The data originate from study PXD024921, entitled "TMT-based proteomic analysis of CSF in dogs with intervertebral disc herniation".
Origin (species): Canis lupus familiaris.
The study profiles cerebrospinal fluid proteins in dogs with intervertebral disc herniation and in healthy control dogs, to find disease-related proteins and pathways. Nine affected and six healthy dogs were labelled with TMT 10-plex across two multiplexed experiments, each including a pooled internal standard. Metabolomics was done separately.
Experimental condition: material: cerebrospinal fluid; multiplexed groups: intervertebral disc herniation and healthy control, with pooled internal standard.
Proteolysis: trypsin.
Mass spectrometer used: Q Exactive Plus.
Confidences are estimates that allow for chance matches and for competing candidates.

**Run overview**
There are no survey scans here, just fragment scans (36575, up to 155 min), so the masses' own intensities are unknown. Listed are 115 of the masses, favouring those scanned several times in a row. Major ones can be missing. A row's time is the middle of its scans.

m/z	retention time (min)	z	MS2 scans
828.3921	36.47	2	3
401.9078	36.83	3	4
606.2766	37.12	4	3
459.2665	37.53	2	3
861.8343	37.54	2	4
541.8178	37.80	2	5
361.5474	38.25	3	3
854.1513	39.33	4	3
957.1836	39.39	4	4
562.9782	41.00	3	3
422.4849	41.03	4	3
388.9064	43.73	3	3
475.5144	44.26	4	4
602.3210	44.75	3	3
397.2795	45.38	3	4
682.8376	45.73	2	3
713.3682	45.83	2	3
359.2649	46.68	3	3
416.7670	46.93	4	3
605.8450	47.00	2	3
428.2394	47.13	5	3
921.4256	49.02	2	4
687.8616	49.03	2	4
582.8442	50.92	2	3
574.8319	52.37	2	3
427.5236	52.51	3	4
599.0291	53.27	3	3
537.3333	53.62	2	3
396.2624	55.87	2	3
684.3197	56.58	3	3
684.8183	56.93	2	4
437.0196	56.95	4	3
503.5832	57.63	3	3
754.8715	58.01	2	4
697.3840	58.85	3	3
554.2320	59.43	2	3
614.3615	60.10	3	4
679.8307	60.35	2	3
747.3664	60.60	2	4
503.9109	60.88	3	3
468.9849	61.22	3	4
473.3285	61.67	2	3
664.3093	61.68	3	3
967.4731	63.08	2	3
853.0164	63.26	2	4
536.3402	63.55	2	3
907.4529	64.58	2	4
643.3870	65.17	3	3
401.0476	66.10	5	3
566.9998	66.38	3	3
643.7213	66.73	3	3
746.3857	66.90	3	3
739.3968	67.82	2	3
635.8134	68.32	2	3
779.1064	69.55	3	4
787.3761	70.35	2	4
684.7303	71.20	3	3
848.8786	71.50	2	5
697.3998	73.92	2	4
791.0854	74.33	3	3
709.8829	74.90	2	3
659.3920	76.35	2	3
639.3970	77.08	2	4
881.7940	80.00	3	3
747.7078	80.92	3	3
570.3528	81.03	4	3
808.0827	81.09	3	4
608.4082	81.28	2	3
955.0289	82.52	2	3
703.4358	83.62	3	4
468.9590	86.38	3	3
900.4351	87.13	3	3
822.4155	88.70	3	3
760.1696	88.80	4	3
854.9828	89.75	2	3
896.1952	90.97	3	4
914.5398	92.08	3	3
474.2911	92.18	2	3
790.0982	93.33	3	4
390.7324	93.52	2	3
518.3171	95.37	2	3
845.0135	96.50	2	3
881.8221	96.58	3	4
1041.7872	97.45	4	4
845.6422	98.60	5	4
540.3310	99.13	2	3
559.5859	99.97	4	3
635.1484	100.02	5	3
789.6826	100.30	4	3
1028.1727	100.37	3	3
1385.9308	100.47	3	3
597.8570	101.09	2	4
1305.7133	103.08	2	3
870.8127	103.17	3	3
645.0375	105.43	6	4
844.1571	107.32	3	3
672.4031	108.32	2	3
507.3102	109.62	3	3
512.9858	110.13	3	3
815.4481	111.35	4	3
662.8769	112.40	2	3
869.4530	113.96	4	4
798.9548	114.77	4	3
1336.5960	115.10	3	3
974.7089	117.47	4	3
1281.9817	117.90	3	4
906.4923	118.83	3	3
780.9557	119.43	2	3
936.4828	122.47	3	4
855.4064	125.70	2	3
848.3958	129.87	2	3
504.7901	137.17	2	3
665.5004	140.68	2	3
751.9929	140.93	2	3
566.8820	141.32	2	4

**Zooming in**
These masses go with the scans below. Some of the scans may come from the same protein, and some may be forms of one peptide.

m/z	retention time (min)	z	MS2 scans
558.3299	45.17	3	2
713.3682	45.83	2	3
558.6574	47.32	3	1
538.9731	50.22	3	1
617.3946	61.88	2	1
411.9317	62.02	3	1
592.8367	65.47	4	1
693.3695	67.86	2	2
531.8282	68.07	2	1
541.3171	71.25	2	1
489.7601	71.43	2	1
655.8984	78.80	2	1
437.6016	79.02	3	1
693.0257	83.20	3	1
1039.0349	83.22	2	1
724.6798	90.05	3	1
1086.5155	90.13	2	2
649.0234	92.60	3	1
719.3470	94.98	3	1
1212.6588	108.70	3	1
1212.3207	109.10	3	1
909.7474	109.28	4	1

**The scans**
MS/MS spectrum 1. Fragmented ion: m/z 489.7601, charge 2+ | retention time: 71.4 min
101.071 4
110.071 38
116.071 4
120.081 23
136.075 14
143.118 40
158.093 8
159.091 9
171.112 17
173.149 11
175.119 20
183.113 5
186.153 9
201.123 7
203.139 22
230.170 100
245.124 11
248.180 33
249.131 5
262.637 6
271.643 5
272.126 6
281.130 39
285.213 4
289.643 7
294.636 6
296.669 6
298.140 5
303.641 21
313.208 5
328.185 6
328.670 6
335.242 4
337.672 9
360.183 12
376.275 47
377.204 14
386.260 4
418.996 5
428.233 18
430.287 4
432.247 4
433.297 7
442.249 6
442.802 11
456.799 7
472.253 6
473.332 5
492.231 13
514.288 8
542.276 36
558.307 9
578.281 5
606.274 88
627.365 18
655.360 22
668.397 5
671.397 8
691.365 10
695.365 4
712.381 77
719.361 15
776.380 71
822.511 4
Proposed sequence: [TMT6plex]-M[Oxidation]DNLGLA, near certain
From: Complement C3 (C3, A0A8C0NYP3)
Fragment matches: 203.139 is y2; 377.204 is b1; 492.231 is b2; 606.274 is b3; 719.361 is b4; 776.380 is b5; 428.233 is b2-CH4SO; 542.276 is b3-CH4SO; 655.360 is b4-CH4SO; 712.381 is b5-CH4SO; 578.281 is a3; 691.365 is a4; 230.170 is intact tag

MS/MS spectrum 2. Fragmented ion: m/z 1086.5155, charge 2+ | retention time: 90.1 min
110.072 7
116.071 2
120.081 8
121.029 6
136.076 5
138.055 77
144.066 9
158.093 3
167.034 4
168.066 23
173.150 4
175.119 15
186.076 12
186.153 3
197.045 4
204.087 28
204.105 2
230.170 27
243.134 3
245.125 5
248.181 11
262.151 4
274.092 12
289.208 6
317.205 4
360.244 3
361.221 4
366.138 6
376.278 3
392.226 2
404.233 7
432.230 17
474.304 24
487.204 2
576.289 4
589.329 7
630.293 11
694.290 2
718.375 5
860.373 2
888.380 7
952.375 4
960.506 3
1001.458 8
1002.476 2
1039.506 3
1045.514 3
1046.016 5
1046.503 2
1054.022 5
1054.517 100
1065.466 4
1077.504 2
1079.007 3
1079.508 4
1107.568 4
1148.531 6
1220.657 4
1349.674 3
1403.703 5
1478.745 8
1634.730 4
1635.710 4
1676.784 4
Proposed sequence: [TMT6plex]-SDM[Oxidation]DEELFLEEDIVSR, near certain
From: Complement C3 (C3, A0A8C0NYP3)
Fragment matches: 175.119 is y1; 262.151 is y2; 361.221 is y3; 474.304 is y4; 589.329 is y5; 718.375 is y6; 960.506 is y8; 1107.568 is y9; 1220.657 is y10; 1349.674 is y11; 1478.745 is y12; 317.205 is b1; 432.230 is b2; 694.290 is b4; 952.375 is b6; 1065.466 is b7; 158.093 is y1-NH3; 245.125 is y2-NH3; 630.293 is b4-CH4SO; 888.380 is b6-CH4SO; 1001.458 is b7-CH4SO; 1148.531 is b8-CH4SO; 1634.730 is b12-CH4SO; 289.208 is a1; 404.233 is a2; 1054.517 is parent-CH4SO++; 1077.504 is parent-H2O++; 487.204 is internal-DEEL; 120.081 is F immonium; 230.170 is intact tag

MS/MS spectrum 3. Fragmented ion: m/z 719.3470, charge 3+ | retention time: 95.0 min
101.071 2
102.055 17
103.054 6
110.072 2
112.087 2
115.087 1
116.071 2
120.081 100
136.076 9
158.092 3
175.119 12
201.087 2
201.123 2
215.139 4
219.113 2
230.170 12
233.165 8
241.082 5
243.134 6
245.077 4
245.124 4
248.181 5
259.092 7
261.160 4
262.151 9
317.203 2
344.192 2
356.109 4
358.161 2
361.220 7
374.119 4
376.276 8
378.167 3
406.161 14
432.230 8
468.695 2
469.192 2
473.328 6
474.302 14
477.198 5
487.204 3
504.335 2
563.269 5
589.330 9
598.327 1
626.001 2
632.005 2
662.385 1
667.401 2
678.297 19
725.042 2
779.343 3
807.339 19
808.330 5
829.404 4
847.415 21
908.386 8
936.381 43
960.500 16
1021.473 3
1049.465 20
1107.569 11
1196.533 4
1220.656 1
Compared with scan 2, this peptide measures about 16.00 Da lighter. The peaks in common include that scan's y1, y2, y3, y4, y5, y8, y9 and y10. Shifted by that mass: scan 2's b4 to 678.297, b6 to 936.381, b7 to 1049.465.
Proposed sequence: [TMT6plex]-SDMDEELFLEEDIVSR, near certain
From: Complement C3 (C3, A0A8C0NYP3)
Fragment matches: 175.119 is y1; 262.151 is y2; 361.220 is y3; 474.302 is y4; 589.330 is y5; 847.415 is y7; 960.500 is y8; 1107.569 is y9; 1220.656 is y10; 317.203 is b1; 432.230 is b2; 563.269 is b3; 678.297 is b4; 807.339 is b5; 936.381 is b6; 1049.465 is b7; 1196.533 is b8; 158.092 is y1-NH3; 245.124 is y2-NH3; 344.192 is y3-NH3; 829.404 is y7-H2O; 779.343 is a5; 908.386 is a6; 1021.473 is a7; 215.139 is internal-EL-CO; 233.165 is internal-LF-CO; 241.082 is internal-EE-H2O; 243.134 is internal-EL; 245.077 is internal-DE; 259.092 is internal-EE; 261.160 is internal-LF; 356.109 is internal-DEE-H2O; 358.161 is internal-EDI; 374.119 is internal-DEE; 487.204 is internal-DEEL; 102.055 is E immonium; 112.087 is R-NH3 immonium; 120.081 is F immonium; 230.170 is intact tag

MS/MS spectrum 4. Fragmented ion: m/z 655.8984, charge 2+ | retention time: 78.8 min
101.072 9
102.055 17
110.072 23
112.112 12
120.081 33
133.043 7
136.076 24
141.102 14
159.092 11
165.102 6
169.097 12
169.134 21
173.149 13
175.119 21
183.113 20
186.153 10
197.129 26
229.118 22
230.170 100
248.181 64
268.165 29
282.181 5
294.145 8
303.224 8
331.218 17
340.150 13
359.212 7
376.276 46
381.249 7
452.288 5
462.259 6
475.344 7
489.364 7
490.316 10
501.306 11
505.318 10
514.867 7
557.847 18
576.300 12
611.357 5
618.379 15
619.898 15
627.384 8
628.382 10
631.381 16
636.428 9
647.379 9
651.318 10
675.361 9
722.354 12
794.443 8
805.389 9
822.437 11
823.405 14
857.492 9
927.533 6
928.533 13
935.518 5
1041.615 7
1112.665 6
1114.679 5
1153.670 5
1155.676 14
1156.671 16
Proposed sequence: [TMT6plex]-TMNVFLK[TMT6plex], near certain
From: Complement C3 (C3, A0A8C0NYP3)
Fragment matches: 376.276 is y1; 489.364 is y2; 636.428 is y3; 331.218 is b1; 462.259 is b2; 576.300 is b3; 675.361 is b4; 822.437 is b5; 935.518 is b6; 303.224 is a1; 794.443 is a5; 647.379 is parent-NH3++; 120.081 is F immonium; 230.170 is intact tag

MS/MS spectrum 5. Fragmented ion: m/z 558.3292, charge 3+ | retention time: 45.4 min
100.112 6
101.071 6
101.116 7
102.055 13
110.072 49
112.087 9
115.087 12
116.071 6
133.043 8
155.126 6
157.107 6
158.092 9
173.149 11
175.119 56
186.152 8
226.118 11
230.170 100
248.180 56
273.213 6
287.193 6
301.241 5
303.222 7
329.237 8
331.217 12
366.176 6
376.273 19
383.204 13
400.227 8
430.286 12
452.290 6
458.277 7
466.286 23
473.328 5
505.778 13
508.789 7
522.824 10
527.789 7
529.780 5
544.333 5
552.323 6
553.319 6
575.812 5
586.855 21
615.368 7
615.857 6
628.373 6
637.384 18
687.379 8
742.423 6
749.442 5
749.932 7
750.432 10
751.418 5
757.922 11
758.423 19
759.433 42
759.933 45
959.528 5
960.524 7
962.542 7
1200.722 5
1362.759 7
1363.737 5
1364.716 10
Proposed sequence: [TMT6plex]-TNK[TMT6plex]ELQTPQR, near certain
From: Complement C3 (C3, A0A8C0NYP3)
Fragment matches: 175.119 is y1; 400.227 is y3; 742.423 is y6; 331.217 is b1; 466.286 is b4++; 522.824 is b5++; 586.855 is b6++; 637.384 is b7++; 749.932 is b9++; 157.107 is y1-H2O; 158.092 is y1-NH3; 383.204 is y3-NH3; 628.373 is b7-H2O++; 303.222 is a1; 552.323 is parent-H2O+++; 101.071 is Q immonium; 102.055 is E immonium; 112.087 is R-NH3 immonium; 230.170 is intact tag; 750.432 is b9++ iso1

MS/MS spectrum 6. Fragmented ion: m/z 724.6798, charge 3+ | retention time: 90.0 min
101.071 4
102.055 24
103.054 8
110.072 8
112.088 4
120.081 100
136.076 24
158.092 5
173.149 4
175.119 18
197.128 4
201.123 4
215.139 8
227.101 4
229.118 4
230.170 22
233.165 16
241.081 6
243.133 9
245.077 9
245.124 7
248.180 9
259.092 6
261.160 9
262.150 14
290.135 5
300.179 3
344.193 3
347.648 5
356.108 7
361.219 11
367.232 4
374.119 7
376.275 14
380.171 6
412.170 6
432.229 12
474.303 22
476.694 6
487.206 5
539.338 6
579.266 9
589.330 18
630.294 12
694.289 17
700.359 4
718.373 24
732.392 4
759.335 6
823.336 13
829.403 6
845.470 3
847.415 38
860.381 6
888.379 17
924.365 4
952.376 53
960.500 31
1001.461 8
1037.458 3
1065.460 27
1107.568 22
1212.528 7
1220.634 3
Same neutral mass as scan 2, at another charge and at about the same time. The peaks in common include scan 2's y1, y2, y3, y4, y5, y6, y8 and y9.
Proposed sequence: [TMT6plex]-SDM[Oxidation]DEELFLEEDIVSR, near certain
From: Complement C3 (C3, A0A8C0NYP3)
Fragment matches: 175.119 is y1; 262.150 is y2; 361.219 is y3; 474.303 is y4; 589.330 is y5; 718.373 is y6; 847.415 is y7; 960.500 is y8; 1107.568 is y9; 432.229 is b2; 579.266 is b3; 694.289 is b4; 823.336 is b5; 952.376 is b6; 1065.460 is b7; 1212.528 is b8; 158.092 is y1-NH3; 245.124 is y2-NH3; 344.193 is y3-NH3; 700.359 is y6-H2O; 829.403 is y7-H2O; 630.294 is b4-CH4SO; 759.335 is b5-CH4SO; 888.379 is b6-CH4SO; 1001.461 is b7-CH4SO; 201.123 is internal-DI-CO; 215.139 is internal-EL-CO; 229.118 is internal-DI; 233.165 is internal-LF-CO; 241.081 is internal-EE-H2O; 243.133 is internal-EL; 245.077 is internal-DE; 259.092 is internal-EE; 261.160 is internal-LF; 356.108 is internal-DEE-H2O; 374.119 is internal-DEE; 487.206 is internal-DEEL; 102.055 is E immonium; 112.088 is R-NH3 immonium; 120.081 is F immonium; 230.170 is intact tag

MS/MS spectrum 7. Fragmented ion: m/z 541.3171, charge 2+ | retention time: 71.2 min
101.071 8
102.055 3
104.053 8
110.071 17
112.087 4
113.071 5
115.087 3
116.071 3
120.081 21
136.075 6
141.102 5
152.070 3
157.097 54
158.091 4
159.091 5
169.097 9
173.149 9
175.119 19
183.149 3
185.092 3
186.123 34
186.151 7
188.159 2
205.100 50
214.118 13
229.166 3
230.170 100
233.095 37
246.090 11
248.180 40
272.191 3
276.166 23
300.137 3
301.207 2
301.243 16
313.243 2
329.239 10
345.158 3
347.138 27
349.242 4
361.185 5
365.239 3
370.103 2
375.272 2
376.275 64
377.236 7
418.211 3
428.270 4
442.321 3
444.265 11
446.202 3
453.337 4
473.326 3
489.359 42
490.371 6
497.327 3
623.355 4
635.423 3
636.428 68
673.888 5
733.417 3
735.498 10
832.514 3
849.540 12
Against scan 4, the neutral mass is about 229.16 Da lighter. Recurring here: scan 4's y1, y2 and y3. Moved by the same mass: that scan's b2 to 233.095, b3 to 347.138, b4 to 446.202.
Proposed sequence: TMNVFLK[TMT6plex], very likely
From: Complement C3 (C3, A0A8C0NYP3)
Fragment matches: 376.275 is y1; 489.359 is y2; 636.428 is y3; 735.498 is y4; 849.540 is y5; 233.095 is b2; 347.138 is b3; 446.202 is b4; 832.514 is y5-NH3; 205.100 is a2; 418.211 is a4; 186.123 is internal-NV-CO; 214.118 is internal-NV; 246.090 is internal-MN; 345.158 is internal-MNV; 361.185 is internal-NVF; 104.053 is M immonium; 120.081 is F immonium; 230.170 is intact tag

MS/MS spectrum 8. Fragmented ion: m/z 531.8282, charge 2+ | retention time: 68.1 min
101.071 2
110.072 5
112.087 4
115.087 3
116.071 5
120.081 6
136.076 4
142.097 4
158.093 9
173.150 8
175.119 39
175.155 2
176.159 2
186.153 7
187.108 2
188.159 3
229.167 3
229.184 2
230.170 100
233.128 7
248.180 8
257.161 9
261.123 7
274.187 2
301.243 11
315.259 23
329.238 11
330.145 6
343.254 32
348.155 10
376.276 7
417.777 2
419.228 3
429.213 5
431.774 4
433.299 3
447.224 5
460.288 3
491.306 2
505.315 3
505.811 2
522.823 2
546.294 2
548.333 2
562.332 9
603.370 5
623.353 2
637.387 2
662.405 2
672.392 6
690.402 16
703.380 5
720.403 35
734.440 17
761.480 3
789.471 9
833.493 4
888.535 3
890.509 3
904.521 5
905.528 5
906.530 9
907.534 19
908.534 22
Proposed sequence: [TMT6plex]-LPYSVVR, toss-up; else [TMT6plex]-IPYSVVR, toss-up
From: Complement C3 (C3, A0A8C0NYP3)
Fragment matches (best match): 175.119 is y1; 274.187 is y2; 460.288 is y4; 623.353 is y5; 720.403 is y6; 343.254 is b1; 603.370 is b3; 690.402 is b4; 789.471 is b5; 888.535 is b6; 158.093 is y1-NH3; 257.161 is y2-NH3; 703.380 is y6-NH3; 672.392 is b4-H2O; 315.259 is a1; 662.405 is a4; 761.480 is a5; 522.823 is parent-H2O++; 330.145 is internal-PYS-H2O; 348.155 is internal-PYS; 447.224 is internal-PYSV; 546.294 is internal-PYSVV; 112.087 is R-NH3 immonium; 136.076 is Y immonium; 230.170 is intact tag

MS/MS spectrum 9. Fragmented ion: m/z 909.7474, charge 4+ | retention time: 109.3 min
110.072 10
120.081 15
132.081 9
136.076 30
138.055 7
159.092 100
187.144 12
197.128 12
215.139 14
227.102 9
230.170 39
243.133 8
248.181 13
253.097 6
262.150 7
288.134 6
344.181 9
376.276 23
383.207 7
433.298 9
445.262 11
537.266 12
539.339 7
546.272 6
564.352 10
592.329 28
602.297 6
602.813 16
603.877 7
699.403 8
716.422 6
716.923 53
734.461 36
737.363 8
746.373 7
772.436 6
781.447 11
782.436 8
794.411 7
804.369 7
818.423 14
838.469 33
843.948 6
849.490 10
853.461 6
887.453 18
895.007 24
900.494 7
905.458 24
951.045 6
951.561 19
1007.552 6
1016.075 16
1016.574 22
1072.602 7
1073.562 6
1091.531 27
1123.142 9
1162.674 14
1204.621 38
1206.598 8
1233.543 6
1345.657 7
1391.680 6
Proposed sequence: [TMT6plex]-SQFPESWLWTIEILNEPEK[TMT6plex]N[Deamidated]GISTK[TMT6plex] at M+1, very likely
From: Complement C3 (C3, A0A8C0NYP3)
Fragment matches: 376.276 is y1; 564.352 is y3; 734.461 is y5; 849.490 is y6; 603.877 is y7++; 716.923 is y9++; 781.447 is y10++; 838.469 is y11++; 895.007 is y12++; 951.561 is y13++; 1016.075 is y14++; 1123.142 is y16++; 445.262 is b2; 592.329 is b3; 818.423 is b5; 905.458 is b6; 1091.531 is b7; 1204.621 is b8; 772.436 is y10-H2O++; 1007.552 is y14-NH3++; 887.453 is b6-H2O; 187.144 is internal-TI-CO; 197.128 is internal-TI-H2O; 215.139 is internal-TI; 227.102 is internal-PE; 243.133 is internal-IE; 288.134 is internal-WT; 344.181 is internal-TIE; 120.081 is F immonium; 159.092 is W immonium; 230.170 is intact tag; 1016.574 is y14++ iso1

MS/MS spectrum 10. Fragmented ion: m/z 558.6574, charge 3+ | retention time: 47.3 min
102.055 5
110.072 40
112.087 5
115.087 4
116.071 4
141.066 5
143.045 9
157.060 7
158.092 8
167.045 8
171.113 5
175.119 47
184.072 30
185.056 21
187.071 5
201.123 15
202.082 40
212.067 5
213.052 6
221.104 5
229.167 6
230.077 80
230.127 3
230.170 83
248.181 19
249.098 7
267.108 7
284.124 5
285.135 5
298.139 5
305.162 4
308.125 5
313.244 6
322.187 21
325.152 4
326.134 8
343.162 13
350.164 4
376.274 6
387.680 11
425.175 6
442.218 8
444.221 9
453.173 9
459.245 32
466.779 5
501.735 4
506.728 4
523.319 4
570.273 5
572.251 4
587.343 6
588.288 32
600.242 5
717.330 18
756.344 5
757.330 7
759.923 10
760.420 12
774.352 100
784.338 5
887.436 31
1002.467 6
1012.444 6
Proposed sequence: [TMT6plex]-TN[Deamidated]K[TMT6plex]ELQTPQR, long shot
From: Complement C3 (C3, A0A8C0NYP3), if the peptide is right
Fragment matches: 175.119 is y1; 466.779 is b4++; 523.319 is b5++; 587.343 is b6++; 158.092 is y1-NH3; 102.055 is E immonium; 112.087 is R-NH3 immonium; 230.170 is intact tag

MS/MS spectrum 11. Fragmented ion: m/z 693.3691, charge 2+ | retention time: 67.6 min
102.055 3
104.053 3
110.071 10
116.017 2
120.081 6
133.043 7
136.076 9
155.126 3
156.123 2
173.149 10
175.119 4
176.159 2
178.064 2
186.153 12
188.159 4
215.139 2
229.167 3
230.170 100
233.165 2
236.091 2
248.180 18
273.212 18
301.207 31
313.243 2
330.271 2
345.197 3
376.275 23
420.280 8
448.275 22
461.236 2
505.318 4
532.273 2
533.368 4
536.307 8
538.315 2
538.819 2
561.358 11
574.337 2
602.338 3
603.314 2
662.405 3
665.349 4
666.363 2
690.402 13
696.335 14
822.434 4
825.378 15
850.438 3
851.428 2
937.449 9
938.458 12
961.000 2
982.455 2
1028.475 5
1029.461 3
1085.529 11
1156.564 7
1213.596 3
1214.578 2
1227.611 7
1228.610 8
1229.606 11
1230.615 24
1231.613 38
Proposed sequence: [TMT6plex]-AFLEC[Carbamidomethyl]C[Carbamidomethyl]K[TMT6plex], near certain
From: Complement C3 (C3, A0A8C0NYP3)
Fragment matches: 376.275 is y1; 536.307 is y2; 696.335 is y3; 825.378 is y4; 938.458 is y5; 1085.529 is y6; 301.207 is b1; 448.275 is b2; 561.358 is b3; 690.402 is b4; 850.438 is b5; 273.212 is a1; 420.280 is a2; 533.368 is a3; 662.405 is a4; 822.434 is a5; 102.055 is E immonium; 120.081 is F immonium; 133.043 is C(cam) immonium; 230.170 is intact tag

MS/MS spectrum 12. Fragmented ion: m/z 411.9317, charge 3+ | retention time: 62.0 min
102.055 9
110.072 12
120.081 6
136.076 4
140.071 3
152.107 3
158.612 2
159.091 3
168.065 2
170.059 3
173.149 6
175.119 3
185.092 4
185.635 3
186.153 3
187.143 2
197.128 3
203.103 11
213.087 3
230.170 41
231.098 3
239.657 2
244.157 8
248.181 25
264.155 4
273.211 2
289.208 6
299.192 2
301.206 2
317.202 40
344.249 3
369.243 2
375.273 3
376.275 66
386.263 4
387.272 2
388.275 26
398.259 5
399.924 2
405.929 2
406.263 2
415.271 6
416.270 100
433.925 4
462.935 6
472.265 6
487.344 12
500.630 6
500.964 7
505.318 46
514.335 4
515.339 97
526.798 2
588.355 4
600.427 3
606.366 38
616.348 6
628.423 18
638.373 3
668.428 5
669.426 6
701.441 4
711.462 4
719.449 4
Proposed sequence: [TMT6plex]-SVVLTEK[TMT6plex], near certain
From: Complement C3 (C3, A0A8C0NYP3)
Fragment matches: 376.275 is y1; 505.318 is y2; 606.366 is y3; 719.449 is y4; 317.202 is b1; 416.270 is b2; 515.339 is b3; 628.423 is b4; 244.157 is y2-H2O++; 588.355 is y3-H2O; 701.441 is y4-H2O; 398.259 is b2-H2O; 711.462 is b5-H2O; 289.208 is a1; 388.275 is a2; 487.344 is a3; 600.427 is a4; 405.929 is parent-H2O+++; 203.103 is internal-TE-CO; 213.087 is internal-TE-H2O; 231.098 is internal-TE; 102.055 is E immonium; 230.170 is intact tag; 406.263 is parent-H2O+++ iso1

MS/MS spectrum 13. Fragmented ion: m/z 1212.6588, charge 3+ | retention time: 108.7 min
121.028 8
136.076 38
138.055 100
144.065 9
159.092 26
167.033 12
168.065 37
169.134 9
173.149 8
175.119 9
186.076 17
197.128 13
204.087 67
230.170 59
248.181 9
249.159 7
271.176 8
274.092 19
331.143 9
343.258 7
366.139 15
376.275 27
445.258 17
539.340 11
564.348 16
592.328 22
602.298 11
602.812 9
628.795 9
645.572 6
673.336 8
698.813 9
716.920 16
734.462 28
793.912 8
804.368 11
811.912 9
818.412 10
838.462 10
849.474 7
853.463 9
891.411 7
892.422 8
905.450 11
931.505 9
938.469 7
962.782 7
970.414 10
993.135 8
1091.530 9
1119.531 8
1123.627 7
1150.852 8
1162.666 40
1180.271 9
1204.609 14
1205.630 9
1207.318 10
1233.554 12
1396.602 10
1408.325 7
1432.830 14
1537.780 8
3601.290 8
Proposed sequence: [TMT6plex]-SQFPESWLWTIEILNEPEK[TMT6plex]N[Deamidated]GISTK[TMT6plex] at M+1, very likely
From: Complement C3 (C3, A0A8C0NYP3)
Fragment matches: 376.275 is y1; 564.348 is y3; 734.462 is y5; 849.474 is y6; 1432.830 is y9; 716.920 is y9++; 838.462 is y11++; 445.258 is b2; 592.328 is b3; 818.412 is b5; 905.450 is b6; 1091.530 is b7; 1204.609 is b8; 159.092 is W immonium; 230.170 is intact tag

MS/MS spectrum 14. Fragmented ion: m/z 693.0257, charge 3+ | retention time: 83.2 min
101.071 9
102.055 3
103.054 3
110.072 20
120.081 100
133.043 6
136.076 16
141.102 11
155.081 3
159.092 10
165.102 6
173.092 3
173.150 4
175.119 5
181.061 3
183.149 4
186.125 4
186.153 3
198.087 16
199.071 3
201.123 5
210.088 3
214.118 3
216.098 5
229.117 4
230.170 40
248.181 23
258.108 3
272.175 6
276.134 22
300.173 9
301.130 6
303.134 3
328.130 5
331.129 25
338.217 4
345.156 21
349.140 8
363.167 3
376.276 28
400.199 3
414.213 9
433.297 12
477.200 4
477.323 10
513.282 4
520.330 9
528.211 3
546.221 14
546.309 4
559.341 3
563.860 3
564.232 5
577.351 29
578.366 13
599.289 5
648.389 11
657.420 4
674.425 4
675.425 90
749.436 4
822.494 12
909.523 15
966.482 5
Proposed sequence: IWNVVEAADIGC[Carbamidomethyl]TAGSGK[TMT6plex], near certain
From: Complement C3 (C3, A0A8C0NYP3)
Fragment matches: 376.276 is y1; 433.297 is y2; 520.330 is y3; 577.351 is y4; 648.389 is y5; 749.436 is y6; 966.482 is y8; 300.173 is b2; 414.213 is b3; 513.282 is b4; 559.341 is y4-H2O; 272.175 is a2; 102.055 is E immonium; 133.043 is C(cam) immonium; 159.092 is W immonium; 230.170 is intact tag

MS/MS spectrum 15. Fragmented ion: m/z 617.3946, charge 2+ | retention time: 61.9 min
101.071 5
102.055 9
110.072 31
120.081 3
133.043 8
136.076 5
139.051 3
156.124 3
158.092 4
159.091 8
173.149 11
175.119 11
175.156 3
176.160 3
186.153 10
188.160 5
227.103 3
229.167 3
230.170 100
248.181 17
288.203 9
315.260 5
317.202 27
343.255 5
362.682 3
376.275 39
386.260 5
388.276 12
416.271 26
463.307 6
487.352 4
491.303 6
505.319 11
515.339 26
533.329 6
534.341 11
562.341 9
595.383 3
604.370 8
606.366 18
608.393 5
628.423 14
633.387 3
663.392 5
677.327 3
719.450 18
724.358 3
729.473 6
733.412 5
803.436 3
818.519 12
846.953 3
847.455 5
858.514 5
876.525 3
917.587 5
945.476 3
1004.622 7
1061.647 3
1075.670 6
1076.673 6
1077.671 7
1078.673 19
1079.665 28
The same neutral mass as scan 12, in a different charge state and at about the same time. Shared peaks include that scan's b1, b2, b3, b4, y1, y2, y3 and y4.
Proposed sequence: [TMT6plex]-SVVLTEK[TMT6plex], near certain
From: Complement C3 (C3, A0A8C0NYP3)
Fragment matches: 376.275 is y1; 505.319 is y2; 606.366 is y3; 719.450 is y4; 818.519 is y5; 917.587 is y6; 317.202 is b1; 416.271 is b2; 515.339 is b3; 628.423 is b4; 729.473 is b5; 858.514 is b6; 388.276 is a2; 608.393 is parent-H2O++; 102.055 is E immonium; 230.170 is intact tag

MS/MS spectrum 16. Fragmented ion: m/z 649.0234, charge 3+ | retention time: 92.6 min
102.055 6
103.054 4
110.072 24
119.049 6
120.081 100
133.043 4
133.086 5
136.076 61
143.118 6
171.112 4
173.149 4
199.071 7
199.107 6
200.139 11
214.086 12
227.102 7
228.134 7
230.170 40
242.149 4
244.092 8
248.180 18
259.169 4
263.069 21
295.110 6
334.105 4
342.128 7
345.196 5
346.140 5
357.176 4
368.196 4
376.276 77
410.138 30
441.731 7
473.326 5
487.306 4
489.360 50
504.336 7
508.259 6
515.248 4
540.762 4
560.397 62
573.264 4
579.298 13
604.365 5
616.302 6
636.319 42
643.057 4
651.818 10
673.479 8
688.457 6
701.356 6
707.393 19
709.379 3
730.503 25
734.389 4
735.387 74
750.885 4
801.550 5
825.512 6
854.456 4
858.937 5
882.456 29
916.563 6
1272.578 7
Proposed sequence: [TMT6plex]-DYAGVFM[Oxidation]DAGLALK[TMT6plex], near certain
From: Complement C3 (C3, A0A8C0NYP3)
Fragment matches: 376.276 is y1; 489.360 is y2; 560.397 is y3; 673.479 is y4; 730.503 is y5; 916.563 is y7; 345.196 is b1; 508.259 is b2; 579.298 is b3; 636.319 is b4; 735.387 is b5; 882.456 is b6; 1272.578 is b10; 707.393 is a5; 854.456 is a6; 143.118 is internal-GL-CO; 171.112 is internal-GL; 228.134 is internal-AGV; 242.149 is internal-AGL; 244.092 is internal-DAG; 263.069 is internal-M[Oxidation]D; 295.110 is internal-FM[Oxidation]; 334.105 is internal-M[Oxidation]DA; 357.176 is internal-DAGL; 410.138 is internal-FM[Oxidation]D; 120.081 is F immonium; 136.076 is Y immonium; 230.170 is intact tag

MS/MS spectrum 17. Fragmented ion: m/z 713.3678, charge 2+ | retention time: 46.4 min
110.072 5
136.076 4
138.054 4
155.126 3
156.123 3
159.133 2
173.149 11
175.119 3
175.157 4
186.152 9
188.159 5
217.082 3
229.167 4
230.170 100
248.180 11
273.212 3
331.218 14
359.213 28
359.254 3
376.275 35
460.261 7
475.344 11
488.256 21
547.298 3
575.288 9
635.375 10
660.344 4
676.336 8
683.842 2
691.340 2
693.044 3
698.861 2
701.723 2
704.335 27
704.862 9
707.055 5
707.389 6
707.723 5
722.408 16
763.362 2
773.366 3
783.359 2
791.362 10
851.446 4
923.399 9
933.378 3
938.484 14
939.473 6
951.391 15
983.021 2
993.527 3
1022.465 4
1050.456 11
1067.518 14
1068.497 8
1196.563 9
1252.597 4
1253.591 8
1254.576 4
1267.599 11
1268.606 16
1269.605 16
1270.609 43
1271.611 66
Proposed sequence: [TMT6plex]-EESESC[Carbamidomethyl]VK[TMT6plex], near certain
From: Complement C3 (C3, A0A8C0NYP3)
Fragment matches: 376.275 is y1; 475.344 is y2; 635.375 is y3; 722.408 is y4; 851.446 is y5; 938.484 is y6; 1067.518 is y7; 359.213 is b1; 488.256 is b2; 575.288 is b3; 704.335 is b4; 791.362 is b5; 951.391 is b6; 1050.456 is b7; 933.378 is b6-H2O; 331.218 is a1; 460.261 is a2; 547.298 is a3; 676.336 is a4; 763.362 is a5; 923.399 is a6; 1022.465 is a7; 704.862 is parent-NH3++; 230.170 is intact tag

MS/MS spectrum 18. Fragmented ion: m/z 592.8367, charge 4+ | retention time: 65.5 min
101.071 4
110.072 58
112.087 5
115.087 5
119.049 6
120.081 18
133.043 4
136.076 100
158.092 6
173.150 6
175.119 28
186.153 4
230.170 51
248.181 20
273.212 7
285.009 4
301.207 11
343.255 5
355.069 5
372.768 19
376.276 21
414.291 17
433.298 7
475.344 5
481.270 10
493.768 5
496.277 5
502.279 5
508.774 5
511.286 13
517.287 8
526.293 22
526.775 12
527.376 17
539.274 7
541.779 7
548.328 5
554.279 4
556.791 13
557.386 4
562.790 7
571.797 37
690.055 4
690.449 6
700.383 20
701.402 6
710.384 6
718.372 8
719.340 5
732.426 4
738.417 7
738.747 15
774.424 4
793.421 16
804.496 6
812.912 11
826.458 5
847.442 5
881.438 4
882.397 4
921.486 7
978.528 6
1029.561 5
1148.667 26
Proposed sequence: [TMT6plex]-AILYNYQEREDIK[TMT6plex]VR, likely
From: Complement C3 (C3, A0A8C0NYP3), if the peptide is right
Fragment matches: 175.119 is y1; 372.768 is y4++; 701.402 is y9++; 921.486 is y12++; 690.055 is y14+++; 301.207 is b1; 414.291 is b2; 527.376 is b3; 812.912 is b11++; 158.092 is y1-NH3; 774.424 is y10-NH3++; 273.212 is a1; 101.071 is Q immonium; 112.087 is R-NH3 immonium; 136.076 is Y immonium; 230.170 is intact tag

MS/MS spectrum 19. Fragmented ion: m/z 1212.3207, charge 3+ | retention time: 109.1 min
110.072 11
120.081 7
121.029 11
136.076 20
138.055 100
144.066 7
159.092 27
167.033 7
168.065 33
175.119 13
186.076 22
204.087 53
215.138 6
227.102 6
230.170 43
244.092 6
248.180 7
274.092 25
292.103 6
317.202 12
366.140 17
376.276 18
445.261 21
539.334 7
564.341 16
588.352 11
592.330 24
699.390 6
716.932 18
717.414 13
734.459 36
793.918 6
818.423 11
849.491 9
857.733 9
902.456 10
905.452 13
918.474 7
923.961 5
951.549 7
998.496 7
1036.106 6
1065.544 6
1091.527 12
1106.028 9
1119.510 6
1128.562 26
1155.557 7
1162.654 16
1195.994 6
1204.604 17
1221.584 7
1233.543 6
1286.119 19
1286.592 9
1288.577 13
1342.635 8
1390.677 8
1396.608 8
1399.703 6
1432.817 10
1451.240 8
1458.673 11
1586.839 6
Proposed sequence: [TMT6plex]-SQFPESWLWTIEILNEPEK[TMT6plex]N[Deamidated]GISTK[TMT6plex], near certain
From: Complement C3 (C3, A0A8C0NYP3)
Fragment matches: 376.276 is y1; 734.459 is y5; 849.491 is y6; 1432.817 is y9; 716.932 is y9++; 951.549 is y13++; 317.202 is b1; 445.261 is b2; 592.330 is b3; 818.423 is b5; 905.452 is b6; 1091.527 is b7; 1204.604 is b8; 1390.677 is b9; 1451.240 is b20++; 1586.839 is b11-H2O; 564.341 is a3; 699.390 is internal-PEK[TMT6plex]N[Deamidated]; 120.081 is F immonium; 159.092 is W immonium; 230.170 is intact tag

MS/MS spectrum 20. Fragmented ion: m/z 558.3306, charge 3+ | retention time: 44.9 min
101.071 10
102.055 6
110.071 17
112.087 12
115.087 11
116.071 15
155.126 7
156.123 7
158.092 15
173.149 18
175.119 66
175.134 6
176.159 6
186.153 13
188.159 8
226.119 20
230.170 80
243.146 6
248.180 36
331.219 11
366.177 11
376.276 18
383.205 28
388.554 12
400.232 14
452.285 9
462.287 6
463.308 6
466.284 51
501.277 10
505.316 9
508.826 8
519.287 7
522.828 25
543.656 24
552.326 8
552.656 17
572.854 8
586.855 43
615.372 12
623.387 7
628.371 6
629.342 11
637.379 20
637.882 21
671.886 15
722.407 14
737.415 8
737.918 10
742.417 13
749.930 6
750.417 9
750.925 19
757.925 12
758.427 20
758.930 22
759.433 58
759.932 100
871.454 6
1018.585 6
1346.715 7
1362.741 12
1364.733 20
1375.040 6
Same precursor as scan 5. Recurring here: scan 5's b4++, b5++, b6++, b7++, b9++, y1, y3 and y6.
Proposed sequence: [TMT6plex]-TNK[TMT6plex]ELQTPQR, near certain
From: Complement C3 (C3, A0A8C0NYP3)
Fragment matches: 175.119 is y1; 400.232 is y3; 501.277 is y4; 629.342 is y5; 742.417 is y6; 871.454 is y7; 671.886 is y9++; 331.219 is b1; 466.284 is b4++; 522.828 is b5++; 586.855 is b6++; 637.379 is b7++; 749.930 is b9++; 158.092 is y1-NH3; 383.205 is y3-NH3; 628.371 is b7-H2O++; 552.326 is parent-H2O+++; 552.656 is parent-NH3+++; 101.071 is Q immonium; 102.055 is E immonium; 112.087 is R-NH3 immonium; 230.170 is intact tag; 637.882 is b7++ iso1

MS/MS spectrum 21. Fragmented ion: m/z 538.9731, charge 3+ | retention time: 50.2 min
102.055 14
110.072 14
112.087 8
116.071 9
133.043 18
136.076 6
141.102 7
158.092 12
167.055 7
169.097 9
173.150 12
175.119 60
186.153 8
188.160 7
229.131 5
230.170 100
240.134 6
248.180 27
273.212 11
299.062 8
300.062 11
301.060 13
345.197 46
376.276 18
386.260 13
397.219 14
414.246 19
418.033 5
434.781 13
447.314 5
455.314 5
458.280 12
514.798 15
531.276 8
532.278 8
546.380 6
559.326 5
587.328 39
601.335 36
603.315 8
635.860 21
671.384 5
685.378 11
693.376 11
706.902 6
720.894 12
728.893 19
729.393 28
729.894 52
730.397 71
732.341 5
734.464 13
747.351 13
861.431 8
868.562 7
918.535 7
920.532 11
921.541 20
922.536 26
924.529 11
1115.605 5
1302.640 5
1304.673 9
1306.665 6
Proposed sequence: [TMT6plex]-DLEC[Carbamidomethyl]PK[TMT6plex]PAAR, near certain
From: Complement C3 (C3, A0A8C0NYP3)
Fragment matches: 175.119 is y1; 414.246 is y4; 386.260 is y5++; 868.562 is y6; 434.781 is y6++; 514.798 is y7++; 635.860 is y9++; 345.197 is b1; 458.280 is b2; 587.328 is b3; 747.351 is b4; 601.335 is b6++; 685.378 is b8++; 720.894 is b9++; 158.092 is y1-NH3; 229.131 is y2-NH3; 397.219 is y4-NH3; 559.326 is a3; 240.134 is internal-PAA; 102.055 is E immonium; 112.087 is R-NH3 immonium; 133.043 is C(cam) immonium; 230.170 is intact tag

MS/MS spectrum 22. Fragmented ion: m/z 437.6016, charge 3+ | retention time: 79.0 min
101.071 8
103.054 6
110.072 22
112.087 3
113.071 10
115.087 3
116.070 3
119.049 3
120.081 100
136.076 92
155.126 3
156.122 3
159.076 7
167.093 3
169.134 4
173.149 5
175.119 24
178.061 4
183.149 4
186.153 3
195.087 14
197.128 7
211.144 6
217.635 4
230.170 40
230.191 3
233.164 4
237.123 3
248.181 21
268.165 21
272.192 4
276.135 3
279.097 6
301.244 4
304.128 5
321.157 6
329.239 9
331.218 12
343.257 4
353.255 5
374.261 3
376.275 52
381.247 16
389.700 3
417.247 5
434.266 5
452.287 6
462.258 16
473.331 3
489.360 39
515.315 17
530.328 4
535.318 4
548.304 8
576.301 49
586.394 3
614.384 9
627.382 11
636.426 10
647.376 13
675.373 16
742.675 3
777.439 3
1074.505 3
The same neutral mass as scan 4, in a different charge state and at about the same time. Recurring here: scan 4's b1, b2, b3, b4, y1, y2 and y3.
Proposed sequence: [TMT6plex]-TMNVFLK[TMT6plex], near certain
From: Complement C3 (C3, A0A8C0NYP3)
Fragment matches: 376.275 is y1; 489.360 is y2; 636.426 is y3; 331.218 is b1; 462.258 is b2; 576.301 is b3; 675.373 is b4; 434.266 is a2; 548.304 is a3; 647.376 is a4; 120.081 is F immonium; 230.170 is intact tag

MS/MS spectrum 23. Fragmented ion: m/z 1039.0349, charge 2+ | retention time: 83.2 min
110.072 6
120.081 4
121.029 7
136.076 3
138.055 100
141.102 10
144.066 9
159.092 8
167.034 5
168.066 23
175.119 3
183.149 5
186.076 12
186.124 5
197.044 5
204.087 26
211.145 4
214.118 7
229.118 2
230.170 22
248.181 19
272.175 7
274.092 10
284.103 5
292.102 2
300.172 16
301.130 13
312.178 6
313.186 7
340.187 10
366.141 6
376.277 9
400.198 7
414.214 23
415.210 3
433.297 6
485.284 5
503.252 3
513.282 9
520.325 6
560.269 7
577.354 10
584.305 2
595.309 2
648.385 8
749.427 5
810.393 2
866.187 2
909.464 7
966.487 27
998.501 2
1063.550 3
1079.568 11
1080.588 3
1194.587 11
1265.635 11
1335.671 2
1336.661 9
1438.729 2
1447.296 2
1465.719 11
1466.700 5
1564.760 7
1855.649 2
Same neutral mass as scan 14, in a different charge state and at about the same time. The peaks in common include scan 14's b4, y1, y2, y3, y4, y5, y6 and y8.
Proposed sequence: IWNVVEAADIGC[Carbamidomethyl]TAGSGK[TMT6plex], near certain
From: Complement C3 (C3, A0A8C0NYP3)
Fragment matches: 376.277 is y1; 433.297 is y2; 520.325 is y3; 577.354 is y4; 648.385 is y5; 749.427 is y6; 909.464 is y7; 966.487 is y8; 1079.568 is y9; 1194.587 is y10; 1265.635 is y11; 1336.661 is y12; 1465.719 is y13; 1564.760 is y14; 300.172 is b2; 414.214 is b3; 513.282 is b4; 998.501 is b9; 272.175 is a2; 485.284 is a4; 313.186 is internal-NVV; 400.198 is internal-WNV; 159.092 is W immonium; 230.170 is intact tag

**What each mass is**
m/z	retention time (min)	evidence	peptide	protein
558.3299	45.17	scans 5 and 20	[TMT6plex]-TNK[TMT6plex]ELQTPQR	Complement C3 (A0A8C0NYP3)
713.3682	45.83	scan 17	[TMT6plex]-EESESC[Carbamidomethyl]VK[TMT6plex]	Complement C3 (A0A8C0NYP3)
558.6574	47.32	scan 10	[TMT6plex]-TN[Deamidated]K[TMT6plex]ELQTPQR (only a guess)	Complement C3 (A0A8C0NYP3), if the peptide is right
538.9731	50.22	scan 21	[TMT6plex]-DLEC[Carbamidomethyl]PK[TMT6plex]PAAR	Complement C3 (A0A8C0NYP3)
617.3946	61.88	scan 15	[TMT6plex]-SVVLTEK[TMT6plex]	Complement C3 (A0A8C0NYP3)
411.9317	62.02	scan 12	[TMT6plex]-SVVLTEK[TMT6plex]	Complement C3 (A0A8C0NYP3)
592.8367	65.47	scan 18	[TMT6plex]-AILYNYQEREDIK[TMT6plex]VR (uncertain)	Complement C3 (A0A8C0NYP3), if the peptide is right
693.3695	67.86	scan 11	[TMT6plex]-AFLEC[Carbamidomethyl]C[Carbamidomethyl]K[TMT6plex]	Complement C3 (A0A8C0NYP3)
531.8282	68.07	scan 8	[TMT6plex]-LPYSVVR (I or L uncertain)	Complement C3 (A0A8C0NYP3)
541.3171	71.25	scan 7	TMNVFLK[TMT6plex]	Complement C3 (A0A8C0NYP3)
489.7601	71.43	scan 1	[TMT6plex]-M[Oxidation]DNLGLA	Complement C3 (A0A8C0NYP3)
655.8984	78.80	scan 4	[TMT6plex]-TMNVFLK[TMT6plex]	Complement C3 (A0A8C0NYP3)
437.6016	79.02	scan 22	[TMT6plex]-TMNVFLK[TMT6plex]	Complement C3 (A0A8C0NYP3)
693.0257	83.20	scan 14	IWNVVEAADIGC[Carbamidomethyl]TAGSGK[TMT6plex]	Complement C3 (A0A8C0NYP3)
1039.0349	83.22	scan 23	IWNVVEAADIGC[Carbamidomethyl]TAGSGK[TMT6plex]	Complement C3 (A0A8C0NYP3)
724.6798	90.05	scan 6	[TMT6plex]-SDM[Oxidation]DEELFLEEDIVSR	Complement C3 (A0A8C0NYP3)
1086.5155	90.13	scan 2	[TMT6plex]-SDM[Oxidation]DEELFLEEDIVSR	Complement C3 (A0A8C0NYP3)
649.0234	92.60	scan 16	[TMT6plex]-DYAGVFM[Oxidation]DAGLALK[TMT6plex]	Complement C3 (A0A8C0NYP3)
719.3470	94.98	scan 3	[TMT6plex]-SDMDEELFLEEDIVSR	Complement C3 (A0A8C0NYP3)
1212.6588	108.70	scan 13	[TMT6plex]-SQFPESWLWTIEILNEPEK[TMT6plex]N[Deamidated]GISTK[TMT6plex] at M+1	Complement C3 (A0A8C0NYP3)
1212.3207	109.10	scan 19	[TMT6plex]-SQFPESWLWTIEILNEPEK[TMT6plex]N[Deamidated]GISTK[TMT6plex]	Complement C3 (A0A8C0NYP3)
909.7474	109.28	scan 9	[TMT6plex]-SQFPESWLWTIEILNEPEK[TMT6plex]N[Deamidated]GISTK[TMT6plex] at M+1	Complement C3 (A0A8C0NYP3)

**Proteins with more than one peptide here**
- Scans 1, 2, 3, 4, 5, 6, 7, 8, 9, 11, 12, 13, 14, 15, 16, 17, 19, 20, 21, 22 and 23: 12 peptides of Complement C3 (C3, A0A8C0NYP3). These scans cover residues 664-705, 707-716, 720-726, 765-779, 791-797, 799-846 and 885-891 of its 1713 residues. Scans 10 and 18 may belong here too.